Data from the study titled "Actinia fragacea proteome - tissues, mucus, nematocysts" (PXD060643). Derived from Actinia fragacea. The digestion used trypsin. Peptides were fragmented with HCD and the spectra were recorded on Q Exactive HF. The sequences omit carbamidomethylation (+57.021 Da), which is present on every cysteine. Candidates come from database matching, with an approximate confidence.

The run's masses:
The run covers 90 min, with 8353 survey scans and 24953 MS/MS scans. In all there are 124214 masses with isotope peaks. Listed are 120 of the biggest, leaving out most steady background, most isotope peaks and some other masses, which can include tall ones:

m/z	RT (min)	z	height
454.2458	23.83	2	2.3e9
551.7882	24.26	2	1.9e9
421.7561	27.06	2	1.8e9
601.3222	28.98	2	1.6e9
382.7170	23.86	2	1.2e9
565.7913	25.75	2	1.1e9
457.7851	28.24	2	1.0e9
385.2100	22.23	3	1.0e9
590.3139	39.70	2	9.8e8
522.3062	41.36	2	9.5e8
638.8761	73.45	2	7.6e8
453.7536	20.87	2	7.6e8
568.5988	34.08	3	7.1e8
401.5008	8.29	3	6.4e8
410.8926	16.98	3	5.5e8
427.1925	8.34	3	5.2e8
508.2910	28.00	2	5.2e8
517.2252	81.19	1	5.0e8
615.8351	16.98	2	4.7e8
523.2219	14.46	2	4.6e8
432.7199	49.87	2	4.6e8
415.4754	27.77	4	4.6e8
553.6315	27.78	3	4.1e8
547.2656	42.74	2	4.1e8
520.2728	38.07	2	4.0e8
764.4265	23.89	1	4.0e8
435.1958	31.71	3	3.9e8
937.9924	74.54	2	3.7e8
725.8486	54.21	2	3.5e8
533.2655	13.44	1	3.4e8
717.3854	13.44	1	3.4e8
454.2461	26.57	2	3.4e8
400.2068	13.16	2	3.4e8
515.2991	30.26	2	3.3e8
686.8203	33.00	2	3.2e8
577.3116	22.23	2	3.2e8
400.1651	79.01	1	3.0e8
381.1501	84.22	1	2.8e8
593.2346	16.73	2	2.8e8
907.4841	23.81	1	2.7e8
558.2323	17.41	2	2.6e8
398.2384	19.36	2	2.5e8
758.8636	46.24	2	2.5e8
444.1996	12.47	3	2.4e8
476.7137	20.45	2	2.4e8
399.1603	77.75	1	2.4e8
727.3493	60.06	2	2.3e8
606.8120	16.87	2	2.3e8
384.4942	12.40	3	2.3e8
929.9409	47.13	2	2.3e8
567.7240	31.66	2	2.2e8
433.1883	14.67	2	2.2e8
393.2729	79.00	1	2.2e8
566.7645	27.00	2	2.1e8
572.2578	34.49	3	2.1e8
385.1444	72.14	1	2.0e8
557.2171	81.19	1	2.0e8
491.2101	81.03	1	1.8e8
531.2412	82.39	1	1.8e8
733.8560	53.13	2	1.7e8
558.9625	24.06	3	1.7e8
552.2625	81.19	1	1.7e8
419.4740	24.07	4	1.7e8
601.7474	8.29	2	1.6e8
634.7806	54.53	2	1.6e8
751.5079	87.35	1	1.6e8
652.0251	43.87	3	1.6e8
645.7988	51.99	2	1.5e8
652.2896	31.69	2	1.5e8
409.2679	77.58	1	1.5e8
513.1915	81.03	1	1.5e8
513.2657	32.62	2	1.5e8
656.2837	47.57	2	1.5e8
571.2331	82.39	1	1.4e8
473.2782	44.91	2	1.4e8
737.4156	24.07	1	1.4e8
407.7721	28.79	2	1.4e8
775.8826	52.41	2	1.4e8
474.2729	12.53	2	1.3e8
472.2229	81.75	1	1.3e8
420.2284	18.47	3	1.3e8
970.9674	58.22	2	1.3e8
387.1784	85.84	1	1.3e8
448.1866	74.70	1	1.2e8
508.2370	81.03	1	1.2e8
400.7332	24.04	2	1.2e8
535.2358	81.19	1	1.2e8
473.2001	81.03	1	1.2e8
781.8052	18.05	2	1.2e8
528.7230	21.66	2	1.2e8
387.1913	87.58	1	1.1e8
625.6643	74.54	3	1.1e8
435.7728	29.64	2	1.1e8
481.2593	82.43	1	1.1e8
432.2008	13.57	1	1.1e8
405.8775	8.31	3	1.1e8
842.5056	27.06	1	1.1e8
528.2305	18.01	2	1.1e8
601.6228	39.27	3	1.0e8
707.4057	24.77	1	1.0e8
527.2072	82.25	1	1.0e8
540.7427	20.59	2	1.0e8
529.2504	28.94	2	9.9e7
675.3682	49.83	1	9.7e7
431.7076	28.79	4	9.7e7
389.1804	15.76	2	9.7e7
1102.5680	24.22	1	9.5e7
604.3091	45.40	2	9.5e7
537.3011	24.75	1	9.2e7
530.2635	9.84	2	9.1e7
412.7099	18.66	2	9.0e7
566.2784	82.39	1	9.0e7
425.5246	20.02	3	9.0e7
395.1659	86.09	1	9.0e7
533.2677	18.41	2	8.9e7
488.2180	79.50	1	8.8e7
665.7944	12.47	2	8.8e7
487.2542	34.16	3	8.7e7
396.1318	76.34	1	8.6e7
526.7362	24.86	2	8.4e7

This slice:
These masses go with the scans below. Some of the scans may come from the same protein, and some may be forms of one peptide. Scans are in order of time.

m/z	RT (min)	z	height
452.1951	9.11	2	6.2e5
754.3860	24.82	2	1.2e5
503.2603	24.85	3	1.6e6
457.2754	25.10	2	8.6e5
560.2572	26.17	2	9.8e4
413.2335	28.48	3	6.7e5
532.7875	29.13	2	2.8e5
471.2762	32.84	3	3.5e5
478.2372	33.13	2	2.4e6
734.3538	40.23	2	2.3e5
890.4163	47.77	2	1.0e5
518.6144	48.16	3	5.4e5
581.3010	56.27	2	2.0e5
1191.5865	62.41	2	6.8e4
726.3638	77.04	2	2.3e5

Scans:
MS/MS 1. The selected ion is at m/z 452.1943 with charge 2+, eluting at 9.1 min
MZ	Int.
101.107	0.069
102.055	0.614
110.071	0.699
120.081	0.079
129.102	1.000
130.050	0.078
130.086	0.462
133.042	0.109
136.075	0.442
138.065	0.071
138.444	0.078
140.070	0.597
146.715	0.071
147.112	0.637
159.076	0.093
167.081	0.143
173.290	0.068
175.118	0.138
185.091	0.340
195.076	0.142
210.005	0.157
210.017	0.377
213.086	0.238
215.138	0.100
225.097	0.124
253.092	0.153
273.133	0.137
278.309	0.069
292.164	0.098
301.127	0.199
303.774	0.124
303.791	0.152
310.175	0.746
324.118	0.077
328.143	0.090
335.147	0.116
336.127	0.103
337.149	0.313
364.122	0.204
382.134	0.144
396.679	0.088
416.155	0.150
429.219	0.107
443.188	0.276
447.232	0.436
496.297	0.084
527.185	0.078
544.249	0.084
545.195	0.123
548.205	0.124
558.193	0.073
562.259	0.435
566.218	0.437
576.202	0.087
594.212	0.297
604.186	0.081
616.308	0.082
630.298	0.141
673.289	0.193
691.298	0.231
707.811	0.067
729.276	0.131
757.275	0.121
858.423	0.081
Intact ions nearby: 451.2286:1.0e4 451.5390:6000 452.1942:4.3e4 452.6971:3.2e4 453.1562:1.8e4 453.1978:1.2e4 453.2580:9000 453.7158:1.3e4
Peak assignments: 101.107 (immonium K), 102.055 (immonium E), 110.071 (immonium H), 129.102 (y1-H2O), 130.086 (y1-NH3), 136.075 (immonium Y), 147.112 (y1), 185.091 (a2), 195.076 (b2-H2O), 213.086 (b2), 225.097 (internal DH-CO), 253.092 (internal DH), 273.133 (internal HY-CO), 292.164 (y2-H2O), 301.127 (internal HY), 310.175 (y2), 324.118 (b3-H2O), 337.149 (y5-H2O²⁺), 364.122 (internal EDH-H2O), 382.134 (internal EDH), 396.679 (y6²⁺), 416.155 (internal DHY), 429.219 (y3-H2O), 443.188 (precursor-H2O²⁺), 447.232 (y3), 544.249 (y4-H2O), 545.195 (internal EDHY), 562.259 (y4), 566.218 (a5), 576.202 (b5-H2O), 594.212 (b5), 673.289 (y5-H2O), 691.298 (y5), 729.276 (a6), 757.275 (b6)
Best hit: [Gln->pyro-Glu]-QTEDHYK
ID confidence: 99%
From: Nucleoside diphosphate kinase (LOC116296968, A0A6P8I8H1, Actinia tenebrosa)

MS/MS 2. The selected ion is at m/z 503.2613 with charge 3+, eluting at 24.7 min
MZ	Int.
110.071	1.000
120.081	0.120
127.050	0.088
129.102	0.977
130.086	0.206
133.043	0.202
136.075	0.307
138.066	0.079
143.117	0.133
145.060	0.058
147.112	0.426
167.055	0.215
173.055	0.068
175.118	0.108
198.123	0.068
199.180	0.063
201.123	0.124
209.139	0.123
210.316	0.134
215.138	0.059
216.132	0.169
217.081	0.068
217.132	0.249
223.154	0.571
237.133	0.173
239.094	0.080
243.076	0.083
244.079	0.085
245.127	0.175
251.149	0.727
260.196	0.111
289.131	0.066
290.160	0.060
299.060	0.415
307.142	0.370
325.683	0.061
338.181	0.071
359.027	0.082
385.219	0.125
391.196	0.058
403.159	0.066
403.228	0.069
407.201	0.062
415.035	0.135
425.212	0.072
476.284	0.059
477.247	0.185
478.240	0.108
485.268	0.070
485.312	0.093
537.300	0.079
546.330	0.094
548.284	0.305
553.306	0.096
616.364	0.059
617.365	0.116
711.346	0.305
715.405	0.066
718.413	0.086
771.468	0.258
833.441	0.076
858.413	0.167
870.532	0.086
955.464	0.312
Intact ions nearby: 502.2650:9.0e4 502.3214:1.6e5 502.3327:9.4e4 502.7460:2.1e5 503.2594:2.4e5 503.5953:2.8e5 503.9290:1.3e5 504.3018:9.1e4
Peak assignments: 110.071 (immonium H), 120.081 (immonium F), 129.102 (y1-H2O), 130.086 (y1-NH3), 133.043 (immonium C(cam)), 136.075 (immonium Y), 147.112 (y1), 198.123 (internal SK-H2O), 201.123 (internal LS), 216.132 (internal SK), 217.132 (internal PF-CO), 223.154 (a2), 245.127 (internal PF), 251.149 (b2), 289.131 (y2-H2O), 307.142 (y2), 325.683 (b6²⁺), 338.181 (b3), 407.201 (b4-H2O), 425.212 (b4), 477.247 (y4), 478.240 (y8²⁺), 548.284 (y5), 553.306 (b5), 711.346 (y6), 858.413 (y7), 955.464 (y8)
Best hit: HLSSKPFYAGLCK
ID confidence: 99%
From: Nucleoside diphosphate kinase (LOC116296968, A0A6P8I8H1, Actinia tenebrosa)

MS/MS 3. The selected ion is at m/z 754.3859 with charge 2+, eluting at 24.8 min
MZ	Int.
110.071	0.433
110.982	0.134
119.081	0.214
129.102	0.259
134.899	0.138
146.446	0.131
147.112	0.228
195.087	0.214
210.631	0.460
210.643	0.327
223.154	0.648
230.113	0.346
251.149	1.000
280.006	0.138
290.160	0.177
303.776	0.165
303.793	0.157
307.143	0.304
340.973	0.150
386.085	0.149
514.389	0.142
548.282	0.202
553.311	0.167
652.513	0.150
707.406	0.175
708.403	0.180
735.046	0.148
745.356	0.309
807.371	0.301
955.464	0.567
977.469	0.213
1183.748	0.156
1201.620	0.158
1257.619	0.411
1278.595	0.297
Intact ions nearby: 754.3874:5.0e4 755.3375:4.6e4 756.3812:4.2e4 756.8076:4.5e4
Same neutral mass as scan 2, in a different charge state and at about the same time. The peaks in common include scan 2's b2, b5, y1, y2, y5 and y8.
Peak assignments: 110.071 (immonium H), 129.102 (y1-H2O), 147.112 (y1), 223.154 (a2), 251.149 (b2), 307.143 (y2), 548.282 (y5), 553.311 (b5), 955.464 (y8), 1201.620 (b11), 1257.619 (y11)
Best hit: HLSSKPFYAGLCK
ID confidence: 90%
From: Nucleoside diphosphate kinase (LOC116296968, A0A6P8I8H1, Actinia tenebrosa)

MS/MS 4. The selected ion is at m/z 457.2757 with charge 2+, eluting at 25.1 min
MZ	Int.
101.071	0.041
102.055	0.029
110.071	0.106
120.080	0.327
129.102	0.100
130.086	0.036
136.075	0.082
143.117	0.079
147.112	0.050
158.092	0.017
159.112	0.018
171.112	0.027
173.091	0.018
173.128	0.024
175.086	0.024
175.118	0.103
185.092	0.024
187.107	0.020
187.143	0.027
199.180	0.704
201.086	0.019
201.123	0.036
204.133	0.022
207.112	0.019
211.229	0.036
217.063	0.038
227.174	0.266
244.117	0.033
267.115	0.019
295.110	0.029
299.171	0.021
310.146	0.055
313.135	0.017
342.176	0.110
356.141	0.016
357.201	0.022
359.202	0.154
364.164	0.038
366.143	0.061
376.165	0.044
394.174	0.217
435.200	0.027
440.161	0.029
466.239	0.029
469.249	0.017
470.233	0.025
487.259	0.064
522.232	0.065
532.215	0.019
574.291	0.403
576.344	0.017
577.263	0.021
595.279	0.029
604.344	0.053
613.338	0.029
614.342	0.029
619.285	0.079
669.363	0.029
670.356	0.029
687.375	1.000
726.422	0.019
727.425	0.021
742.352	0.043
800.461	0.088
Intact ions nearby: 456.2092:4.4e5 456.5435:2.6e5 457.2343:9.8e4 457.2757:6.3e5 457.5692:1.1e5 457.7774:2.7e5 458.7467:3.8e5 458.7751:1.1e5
Peak assignments: 101.071 (immonium Q), 158.092 (y1-NH3), 173.128 (internal LS-CO), 175.118 (y1), 185.092 (internal PS), 199.180 (a2), 201.123 (internal LS), 227.174 (b2), 342.176 (y3-NH3), 359.202 (y3), 469.249 (y4-H2O), 470.233 (y4-NH3), 487.259 (y4), 574.291 (y5), 669.363 (y6-H2O), 687.375 (y6), 800.461 (y7)
Best hit: LILSQPSR
ID confidence: 99%
From: Hemicentin-1-like (LOC116305919, A0A6P8IWL0, Actinia tenebrosa)

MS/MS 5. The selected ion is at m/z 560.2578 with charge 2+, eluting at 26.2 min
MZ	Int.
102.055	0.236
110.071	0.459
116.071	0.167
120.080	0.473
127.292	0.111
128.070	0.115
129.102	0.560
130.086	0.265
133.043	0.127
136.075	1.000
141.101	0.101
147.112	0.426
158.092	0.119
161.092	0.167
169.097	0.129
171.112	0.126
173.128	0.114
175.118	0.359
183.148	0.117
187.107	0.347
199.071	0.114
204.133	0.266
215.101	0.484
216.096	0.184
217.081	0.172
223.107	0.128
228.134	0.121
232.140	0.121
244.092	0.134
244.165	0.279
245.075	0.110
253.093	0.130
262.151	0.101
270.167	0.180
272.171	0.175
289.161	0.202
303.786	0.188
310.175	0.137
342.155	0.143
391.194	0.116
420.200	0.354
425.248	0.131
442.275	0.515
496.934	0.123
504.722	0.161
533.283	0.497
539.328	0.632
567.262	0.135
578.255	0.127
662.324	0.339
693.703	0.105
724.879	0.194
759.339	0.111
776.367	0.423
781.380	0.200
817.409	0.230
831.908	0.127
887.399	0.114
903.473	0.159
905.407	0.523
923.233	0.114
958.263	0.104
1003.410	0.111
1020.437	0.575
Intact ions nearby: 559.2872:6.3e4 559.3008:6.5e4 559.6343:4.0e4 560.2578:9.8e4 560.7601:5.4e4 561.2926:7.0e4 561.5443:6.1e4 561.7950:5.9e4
Peak assignments: 102.055 (immonium E), 158.092 (y1-NH3), 175.118 (y1), 187.107 (a2), 215.101 (b2), 289.161 (y2), 420.200 (y3), 533.283 (y4), 662.324 (y5), 759.339 (y6-NH3), 776.367 (y6), 887.399 (y7-H2O), 905.407 (y7), 1003.410 (y8-NH3), 1020.437 (y8)
Best hit: VDENELMNR
ID confidence: 99%
From: Hemicentin-1-like (LOC116305919, A0A6P8IWL0, Actinia tenebrosa)

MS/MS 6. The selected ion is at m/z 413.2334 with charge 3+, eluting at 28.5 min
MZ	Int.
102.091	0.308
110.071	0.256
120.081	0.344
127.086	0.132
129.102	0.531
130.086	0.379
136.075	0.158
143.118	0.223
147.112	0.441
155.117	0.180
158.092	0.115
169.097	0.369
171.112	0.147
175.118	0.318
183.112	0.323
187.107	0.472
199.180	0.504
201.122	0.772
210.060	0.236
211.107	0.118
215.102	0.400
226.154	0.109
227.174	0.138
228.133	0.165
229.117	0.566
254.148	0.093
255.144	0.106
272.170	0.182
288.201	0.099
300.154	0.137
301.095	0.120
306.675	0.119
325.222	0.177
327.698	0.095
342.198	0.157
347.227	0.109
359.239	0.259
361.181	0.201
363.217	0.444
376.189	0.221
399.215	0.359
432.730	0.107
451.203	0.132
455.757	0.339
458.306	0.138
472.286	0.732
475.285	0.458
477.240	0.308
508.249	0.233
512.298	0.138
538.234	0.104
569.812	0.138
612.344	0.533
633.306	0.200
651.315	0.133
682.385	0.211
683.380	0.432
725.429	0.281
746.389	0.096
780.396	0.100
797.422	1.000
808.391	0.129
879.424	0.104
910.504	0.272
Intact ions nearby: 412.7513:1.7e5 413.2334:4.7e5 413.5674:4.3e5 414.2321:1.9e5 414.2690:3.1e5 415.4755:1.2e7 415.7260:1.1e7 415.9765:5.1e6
Peak assignments: 110.071 (immonium H), 129.102 (y1-H2O), 130.086 (y1-NH3), 147.112 (y1), 187.107 (a2), 199.180 (internal LI-CO), 201.122 (y4-NH3²⁺), 215.102 (b2), 227.174 (internal LI), 228.133 (internal IN), 229.117 (internal DL), 306.675 (y6²⁺), 342.198 (internal DLI), 347.227 (y3), 399.215 (y8²⁺), 455.757 (y9²⁺), 475.285 (y5), 512.298 (y10²⁺), 569.812 (y11²⁺), 612.344 (y6), 683.380 (y7), 780.396 (y8-NH3), 797.422 (y8), 910.504 (y9)
Best hit: VDLINAHGASIK
ID confidence: 99%
From: Hemicentin-1-like (LOC116305919, A0A6P8IWL0, Actinia tenebrosa)

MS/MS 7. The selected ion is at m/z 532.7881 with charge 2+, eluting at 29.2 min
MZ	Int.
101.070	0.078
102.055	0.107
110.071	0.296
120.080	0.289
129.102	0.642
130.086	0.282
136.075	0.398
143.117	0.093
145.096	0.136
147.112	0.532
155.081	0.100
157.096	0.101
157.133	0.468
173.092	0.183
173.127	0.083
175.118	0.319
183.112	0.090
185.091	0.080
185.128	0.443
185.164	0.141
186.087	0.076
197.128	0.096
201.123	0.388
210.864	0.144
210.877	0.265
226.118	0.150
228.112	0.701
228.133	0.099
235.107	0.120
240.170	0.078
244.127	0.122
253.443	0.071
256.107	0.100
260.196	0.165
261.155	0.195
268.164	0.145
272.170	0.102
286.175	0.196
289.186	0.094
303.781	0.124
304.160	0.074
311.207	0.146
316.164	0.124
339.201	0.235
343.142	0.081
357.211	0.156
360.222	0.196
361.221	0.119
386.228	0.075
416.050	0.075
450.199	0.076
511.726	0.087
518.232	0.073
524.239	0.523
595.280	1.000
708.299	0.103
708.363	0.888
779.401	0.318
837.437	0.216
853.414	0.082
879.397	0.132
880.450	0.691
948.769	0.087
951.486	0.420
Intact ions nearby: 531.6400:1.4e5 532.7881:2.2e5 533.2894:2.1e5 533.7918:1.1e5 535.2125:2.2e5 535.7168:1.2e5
Peak assignments: 102.055 (immonium E), 136.075 (immonium Y), 145.096 (internal AT-CO), 155.081 (internal AT-H2O), 157.133 (a2), 173.092 (internal AT), 175.118 (y1), 185.128 (b2), 226.118 (internal ATA-H2O), 244.127 (internal ATA), 268.164 (b3-H2O), 286.175 (b3), 304.160 (y2), 339.201 (b4-H2O), 357.211 (b4), 450.199 (y3-NH3), 524.239 (y4), 595.280 (y5), 708.363 (y6), 779.401 (y7), 880.450 (y8), 951.486 (y9)
Best hit: IATAIAGYER
ID confidence: 99%
From: Hemicentin-1-like (LOC116305919, A0A6P8IWL0, Actinia tenebrosa)

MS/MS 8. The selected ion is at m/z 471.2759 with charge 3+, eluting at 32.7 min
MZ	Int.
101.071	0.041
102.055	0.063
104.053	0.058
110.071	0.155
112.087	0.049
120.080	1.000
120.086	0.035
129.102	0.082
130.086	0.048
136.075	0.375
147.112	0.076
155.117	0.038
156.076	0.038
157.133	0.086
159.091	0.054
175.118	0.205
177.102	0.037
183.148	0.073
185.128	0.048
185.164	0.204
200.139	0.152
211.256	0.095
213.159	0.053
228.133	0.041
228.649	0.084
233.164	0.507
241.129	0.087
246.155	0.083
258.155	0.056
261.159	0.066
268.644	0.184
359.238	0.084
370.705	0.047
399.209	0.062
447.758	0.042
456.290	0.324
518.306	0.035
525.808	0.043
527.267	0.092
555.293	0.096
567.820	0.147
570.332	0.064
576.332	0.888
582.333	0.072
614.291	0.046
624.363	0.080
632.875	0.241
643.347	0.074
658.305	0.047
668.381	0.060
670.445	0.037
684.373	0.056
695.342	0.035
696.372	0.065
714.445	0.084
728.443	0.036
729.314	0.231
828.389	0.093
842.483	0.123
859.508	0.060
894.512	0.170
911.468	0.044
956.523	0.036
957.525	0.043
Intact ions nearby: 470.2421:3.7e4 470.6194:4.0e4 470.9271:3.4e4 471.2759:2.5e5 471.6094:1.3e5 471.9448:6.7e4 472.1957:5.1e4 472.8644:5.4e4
Peak assignments: 112.087 (immonium R-NH3), 120.080 (immonium F), 157.133 (internal IA-CO), 175.118 (y1), 185.128 (internal IA), 200.139 (internal IN-CO), 228.133 (internal IN), 228.649 (y4²⁺), 233.164 (a2), 246.155 (y2), 258.155 (internal TR), 261.159 (b2), 359.238 (y3), 447.758 (y8²⁺), 456.290 (y4), 518.306 (b4), 525.808 (y9²⁺), 567.820 (y10-NH3²⁺), 570.332 (y5), 576.332 (y10²⁺), 624.363 (y11-NH3²⁺), 632.875 (y11²⁺), 684.373 (y6), 728.443 (b6), 842.483 (b7), 894.512 (y8), 956.523 (b8), 957.525 (b8 M+1)
Best hit: FITRPINNPIAR
ID confidence: 99%
From: glutathione transferase (LOC116306869, A0A6P8J063, Actinia tenebrosa)

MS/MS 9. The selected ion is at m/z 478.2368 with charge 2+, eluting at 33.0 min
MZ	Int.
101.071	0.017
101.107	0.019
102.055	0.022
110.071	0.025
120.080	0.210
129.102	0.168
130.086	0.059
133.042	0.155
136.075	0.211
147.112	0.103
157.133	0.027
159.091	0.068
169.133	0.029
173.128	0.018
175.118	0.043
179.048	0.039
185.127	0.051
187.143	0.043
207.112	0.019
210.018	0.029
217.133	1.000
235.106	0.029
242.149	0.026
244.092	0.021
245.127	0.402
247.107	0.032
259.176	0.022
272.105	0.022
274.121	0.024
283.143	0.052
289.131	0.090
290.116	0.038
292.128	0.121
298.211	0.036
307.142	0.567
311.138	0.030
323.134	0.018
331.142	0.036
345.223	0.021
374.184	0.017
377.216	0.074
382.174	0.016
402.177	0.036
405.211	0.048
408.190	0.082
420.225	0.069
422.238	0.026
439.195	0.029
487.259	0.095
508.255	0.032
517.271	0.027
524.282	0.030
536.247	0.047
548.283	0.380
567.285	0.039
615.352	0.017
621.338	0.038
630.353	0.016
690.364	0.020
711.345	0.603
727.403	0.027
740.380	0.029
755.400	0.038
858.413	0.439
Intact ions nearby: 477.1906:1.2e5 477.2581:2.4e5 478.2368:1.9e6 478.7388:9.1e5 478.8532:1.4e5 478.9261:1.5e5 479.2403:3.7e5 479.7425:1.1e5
Relative to scan 3, the neutral mass is about 552.30 Da lighter. Recurring here: that scan's y1, y2 and y5.
Peak assignments: 101.107 (immonium K), 120.080 (immonium F), 129.102 (y1-H2O), 130.086 (y1-NH3), 133.042 (immonium C(cam)), 136.075 (immonium Y), 147.112 (y1), 207.112 (internal YA-CO), 217.133 (a2), 235.106 (internal YA), 242.149 (internal AGL), 245.127 (b2), 274.121 (internal LC), 283.143 (internal FY-CO), 289.131 (y2-H2O), 290.116 (y2-NH3), 292.128 (internal YAG), 307.142 (y2), 311.138 (internal FY), 331.142 (internal GLC), 382.174 (internal FYA), 402.177 (internal AGLC), 405.211 (internal YAGL), 408.190 (b3), 420.225 (y3), 439.195 (internal FYAG), 508.255 (a5), 536.247 (b5), 548.283 (y5), 711.345 (y6), 858.413 (y7)
Best hit: PFYAGLCK
ID confidence: 99%
From: Nucleoside diphosphate kinase (LOC116296968, A0A6P8I8H1, Actinia tenebrosa)

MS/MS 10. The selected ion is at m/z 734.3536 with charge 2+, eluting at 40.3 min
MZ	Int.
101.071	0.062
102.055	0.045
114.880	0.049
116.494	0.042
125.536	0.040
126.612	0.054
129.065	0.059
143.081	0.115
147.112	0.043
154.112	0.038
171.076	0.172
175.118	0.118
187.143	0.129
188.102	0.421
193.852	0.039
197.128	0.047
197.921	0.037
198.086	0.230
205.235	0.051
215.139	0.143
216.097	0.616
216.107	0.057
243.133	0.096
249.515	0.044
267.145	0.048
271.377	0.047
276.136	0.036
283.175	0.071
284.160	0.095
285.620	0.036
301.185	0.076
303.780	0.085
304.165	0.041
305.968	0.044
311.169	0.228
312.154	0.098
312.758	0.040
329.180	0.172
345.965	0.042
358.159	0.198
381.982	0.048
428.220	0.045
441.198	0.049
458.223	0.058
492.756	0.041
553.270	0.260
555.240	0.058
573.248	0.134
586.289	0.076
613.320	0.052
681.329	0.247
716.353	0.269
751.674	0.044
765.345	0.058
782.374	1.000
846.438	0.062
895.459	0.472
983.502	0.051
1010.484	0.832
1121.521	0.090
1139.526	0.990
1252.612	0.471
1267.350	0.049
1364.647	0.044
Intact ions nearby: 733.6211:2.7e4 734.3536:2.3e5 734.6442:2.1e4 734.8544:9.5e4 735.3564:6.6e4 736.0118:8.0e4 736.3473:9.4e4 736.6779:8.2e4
Peak assignments: 101.071 (immonium Q), 102.055 (immonium E), 175.118 (y1), 187.143 (internal TL-CO), 188.102 (a2), 197.128 (internal TL-H2O), 198.086 (b2-H2O), 215.139 (internal TL), 216.097 (b2), 243.133 (internal LE), 301.185 (a3), 311.169 (b3-H2O), 312.154 (b3-NH3), 329.180 (b3), 358.159 (internal LED), 441.198 (b4-NH3), 458.223 (b4), 553.270 (y4), 555.240 (b5-H2O), 573.248 (b5), 681.329 (y5), 765.345 (y6-NH3), 782.374 (y6), 895.459 (y7), 1010.484 (y8), 1121.521 (y9-H2O), 1139.526 (y9), 1252.612 (y10)
Best hit: NTLEDITQTNYR
ID confidence: 99%
From: Uncharacterized protein LOC116302789 (LOC116302789, A0A6P8INS1, Actinia tenebrosa)

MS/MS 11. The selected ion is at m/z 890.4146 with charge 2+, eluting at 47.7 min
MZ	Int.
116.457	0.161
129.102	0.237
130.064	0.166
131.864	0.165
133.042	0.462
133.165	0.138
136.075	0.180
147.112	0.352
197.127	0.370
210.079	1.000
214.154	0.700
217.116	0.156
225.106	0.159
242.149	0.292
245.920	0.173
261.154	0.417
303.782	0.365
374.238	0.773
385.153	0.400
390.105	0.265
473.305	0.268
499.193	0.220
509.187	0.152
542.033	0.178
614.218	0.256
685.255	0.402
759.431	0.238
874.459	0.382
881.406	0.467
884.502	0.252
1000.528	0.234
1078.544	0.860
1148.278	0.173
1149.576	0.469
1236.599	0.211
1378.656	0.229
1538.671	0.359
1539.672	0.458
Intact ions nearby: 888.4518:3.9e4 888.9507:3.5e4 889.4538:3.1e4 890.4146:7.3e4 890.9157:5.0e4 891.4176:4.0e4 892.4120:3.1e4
Peak assignments: 129.102 (y1-H2O), 133.042 (immonium C(cam)), 147.112 (y1), 214.154 (a2), 242.149 (b2), 261.154 (y2), 374.238 (y3), 385.153 (b3-NH3), 390.105 (internal CDN), 473.305 (y4), 499.193 (b4-H2O), 614.218 (b5-NH3), 685.255 (b6-NH3), 759.431 (y7), 874.459 (y8), 881.406 (precursor-H2O²⁺), 1078.544 (y10), 1149.576 (y11), 1378.656 (y13), 1538.671 (y14), 1539.672 (y14 M+1)
Best hit: QLCDNAGFDATNVLNK
ID confidence: 99%
From: T-complex protein 1 subunit eta (LOC116302200, A0A6P8IK41, Actinia tenebrosa)

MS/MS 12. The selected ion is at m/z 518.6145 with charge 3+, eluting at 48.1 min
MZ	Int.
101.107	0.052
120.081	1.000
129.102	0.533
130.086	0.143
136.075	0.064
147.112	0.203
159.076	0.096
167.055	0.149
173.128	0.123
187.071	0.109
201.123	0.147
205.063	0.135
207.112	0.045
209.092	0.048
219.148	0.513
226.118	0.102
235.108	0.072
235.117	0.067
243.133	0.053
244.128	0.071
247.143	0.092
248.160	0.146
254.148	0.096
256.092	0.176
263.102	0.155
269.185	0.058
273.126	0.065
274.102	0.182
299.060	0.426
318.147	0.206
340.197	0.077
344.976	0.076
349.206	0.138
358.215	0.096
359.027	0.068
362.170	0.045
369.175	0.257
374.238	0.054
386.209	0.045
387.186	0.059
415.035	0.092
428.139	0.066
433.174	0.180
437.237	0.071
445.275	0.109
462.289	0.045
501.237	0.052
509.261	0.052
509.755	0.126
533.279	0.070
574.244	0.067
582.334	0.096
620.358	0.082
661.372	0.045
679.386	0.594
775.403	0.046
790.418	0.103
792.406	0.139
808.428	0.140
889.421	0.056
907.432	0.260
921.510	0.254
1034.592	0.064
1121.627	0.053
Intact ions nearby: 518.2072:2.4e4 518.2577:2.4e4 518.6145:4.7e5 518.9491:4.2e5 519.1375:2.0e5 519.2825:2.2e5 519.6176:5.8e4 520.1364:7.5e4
Peak assignments: 101.107 (immonium K), 120.081 (immonium F), 129.102 (y1-H2O), 130.086 (y1-NH3), 147.112 (y1), 219.148 (a2), 247.143 (b2), 256.092 (internal DAS-H2O), 274.102 (internal DAS), 340.197 (y6²⁺), 362.170 (b3), 374.238 (y3), 387.186 (internal DASL), 445.275 (y4), 533.279 (internal PHANL), 582.334 (y5), 679.386 (y6), 790.418 (y7-H2O), 808.428 (y7), 921.510 (y8), 1034.592 (y9), 1121.627 (y10)
Best hit: VFDASLLEPHANLK
ID confidence: 99%
From: glutathione transferase (LOC116306869, A0A6P8J063, Actinia tenebrosa)

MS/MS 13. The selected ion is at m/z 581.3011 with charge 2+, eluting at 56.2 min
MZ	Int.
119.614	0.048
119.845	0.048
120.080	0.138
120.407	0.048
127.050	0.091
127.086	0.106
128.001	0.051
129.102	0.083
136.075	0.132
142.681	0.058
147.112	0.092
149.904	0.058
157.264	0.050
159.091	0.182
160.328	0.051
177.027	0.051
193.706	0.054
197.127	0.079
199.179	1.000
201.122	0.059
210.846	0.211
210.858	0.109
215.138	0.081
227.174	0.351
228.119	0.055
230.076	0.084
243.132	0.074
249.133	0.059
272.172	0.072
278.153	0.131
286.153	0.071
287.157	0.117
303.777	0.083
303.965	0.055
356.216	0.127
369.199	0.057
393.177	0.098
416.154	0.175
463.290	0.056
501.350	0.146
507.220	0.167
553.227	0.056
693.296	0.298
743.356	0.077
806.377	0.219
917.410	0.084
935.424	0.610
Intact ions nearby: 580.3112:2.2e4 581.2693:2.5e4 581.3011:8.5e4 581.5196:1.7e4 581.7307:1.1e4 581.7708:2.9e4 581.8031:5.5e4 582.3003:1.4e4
Peak assignments: 129.102 (y1-H2O), 147.112 (y1), 159.091 (immonium W), 199.179 (a2), 215.138 (internal IE-CO), 227.174 (b2), 230.076 (internal ND), 243.132 (internal IE), 278.153 (y2), 356.216 (b3), 393.177 (y3), 416.154 (internal WND), 507.220 (y4), 693.296 (y5), 806.377 (y6), 917.410 (y7-H2O), 935.424 (y7)
Best hit: LIEIWNDMK
ID confidence: 99%
From: Uncharacterized protein LOC116302789 (LOC116302789, A0A6P8INS1, Actinia tenebrosa)

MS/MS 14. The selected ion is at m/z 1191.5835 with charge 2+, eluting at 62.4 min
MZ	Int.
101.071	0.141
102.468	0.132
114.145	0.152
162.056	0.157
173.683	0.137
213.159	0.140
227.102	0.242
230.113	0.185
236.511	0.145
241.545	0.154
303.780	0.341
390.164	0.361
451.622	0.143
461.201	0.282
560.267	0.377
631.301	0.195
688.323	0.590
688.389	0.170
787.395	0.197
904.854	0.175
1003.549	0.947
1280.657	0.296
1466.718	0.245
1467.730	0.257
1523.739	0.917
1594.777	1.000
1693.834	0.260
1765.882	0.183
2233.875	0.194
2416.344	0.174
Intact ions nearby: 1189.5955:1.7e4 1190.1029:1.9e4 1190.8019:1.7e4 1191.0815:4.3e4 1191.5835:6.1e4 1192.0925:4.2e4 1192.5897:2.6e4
Peak assignments: no assignments
Best hit: no peptide assigned

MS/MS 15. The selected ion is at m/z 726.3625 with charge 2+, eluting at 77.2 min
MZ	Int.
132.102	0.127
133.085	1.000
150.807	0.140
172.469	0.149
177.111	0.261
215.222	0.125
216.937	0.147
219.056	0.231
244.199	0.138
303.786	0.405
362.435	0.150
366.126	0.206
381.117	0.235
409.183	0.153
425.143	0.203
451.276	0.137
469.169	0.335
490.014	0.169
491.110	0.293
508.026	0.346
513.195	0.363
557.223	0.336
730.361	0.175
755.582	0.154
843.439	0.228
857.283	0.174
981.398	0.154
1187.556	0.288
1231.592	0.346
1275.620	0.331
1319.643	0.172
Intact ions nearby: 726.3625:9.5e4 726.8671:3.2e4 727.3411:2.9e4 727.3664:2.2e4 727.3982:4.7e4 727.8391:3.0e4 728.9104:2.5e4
Peak assignments: no assignments
Best hit: none found

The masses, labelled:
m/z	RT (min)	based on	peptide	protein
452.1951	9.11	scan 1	[Gln->pyro-Glu]-QTEDHYK	Nucleoside diphosphate kinase (A0A6P8I8H1)
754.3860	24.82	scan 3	HLSSKPFYAGLCK	Nucleoside diphosphate kinase (A0A6P8I8H1)
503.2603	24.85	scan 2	HLSSKPFYAGLCK	Nucleoside diphosphate kinase (A0A6P8I8H1)
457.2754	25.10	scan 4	LILSQPSR	Hemicentin-1-like (A0A6P8IWL0)
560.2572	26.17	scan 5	VDENELMNR	Hemicentin-1-like (A0A6P8IWL0)
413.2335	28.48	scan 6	VDLINAHGASIK	Hemicentin-1-like (A0A6P8IWL0)
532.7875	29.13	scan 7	IATAIAGYER	Hemicentin-1-like (A0A6P8IWL0)
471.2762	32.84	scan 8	FITRPINNPIAR	glutathione transferase (A0A6P8J063)
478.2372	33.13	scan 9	PFYAGLCK	Nucleoside diphosphate kinase (A0A6P8I8H1)
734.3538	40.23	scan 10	NTLEDITQTNYR	Uncharacterized protein LOC116302789 (A0A6P8INS1)
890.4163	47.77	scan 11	QLCDNAGFDATNVLNK	T-complex protein 1 subunit eta (A0A6P8IK41)
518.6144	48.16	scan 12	VFDASLLEPHANLK	glutathione transferase (A0A6P8J063)
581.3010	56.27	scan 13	LIEIWNDMK	Uncharacterized protein LOC116302789 (A0A6P8INS1)
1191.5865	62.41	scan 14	unlabelled	-
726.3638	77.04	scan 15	unlabelled	-

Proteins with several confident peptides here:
- Scans 1, 2, 3 and 9: 3 peptides of Nucleoside diphosphate kinase (LOC116296968, A0A6P8I8H1, Actinia tenebrosa). These scans cover residues 44-50 and 55-67 of its 151 residues.
- Scans 4, 5, 6 and 7: 4 peptides of Hemicentin-1-like (LOC116305919, A0A6P8IWL0, Actinia tenebrosa). These scans cover residues 438-446, 526-535, 830-837 and 845-856 of its 1004 residues.
- Scans 8 and 12: 2 peptides of glutathione transferase (LOC116306869, A0A6P8J063, Actinia tenebrosa). These scans cover residues 170-183 and 204-215 of its 217 residues.
- Scans 10 and 13: 2 peptides of Uncharacterized protein LOC116302789 (LOC116302789, A0A6P8INS1, Actinia tenebrosa). These scans cover residues 149-169 of its 483 residues.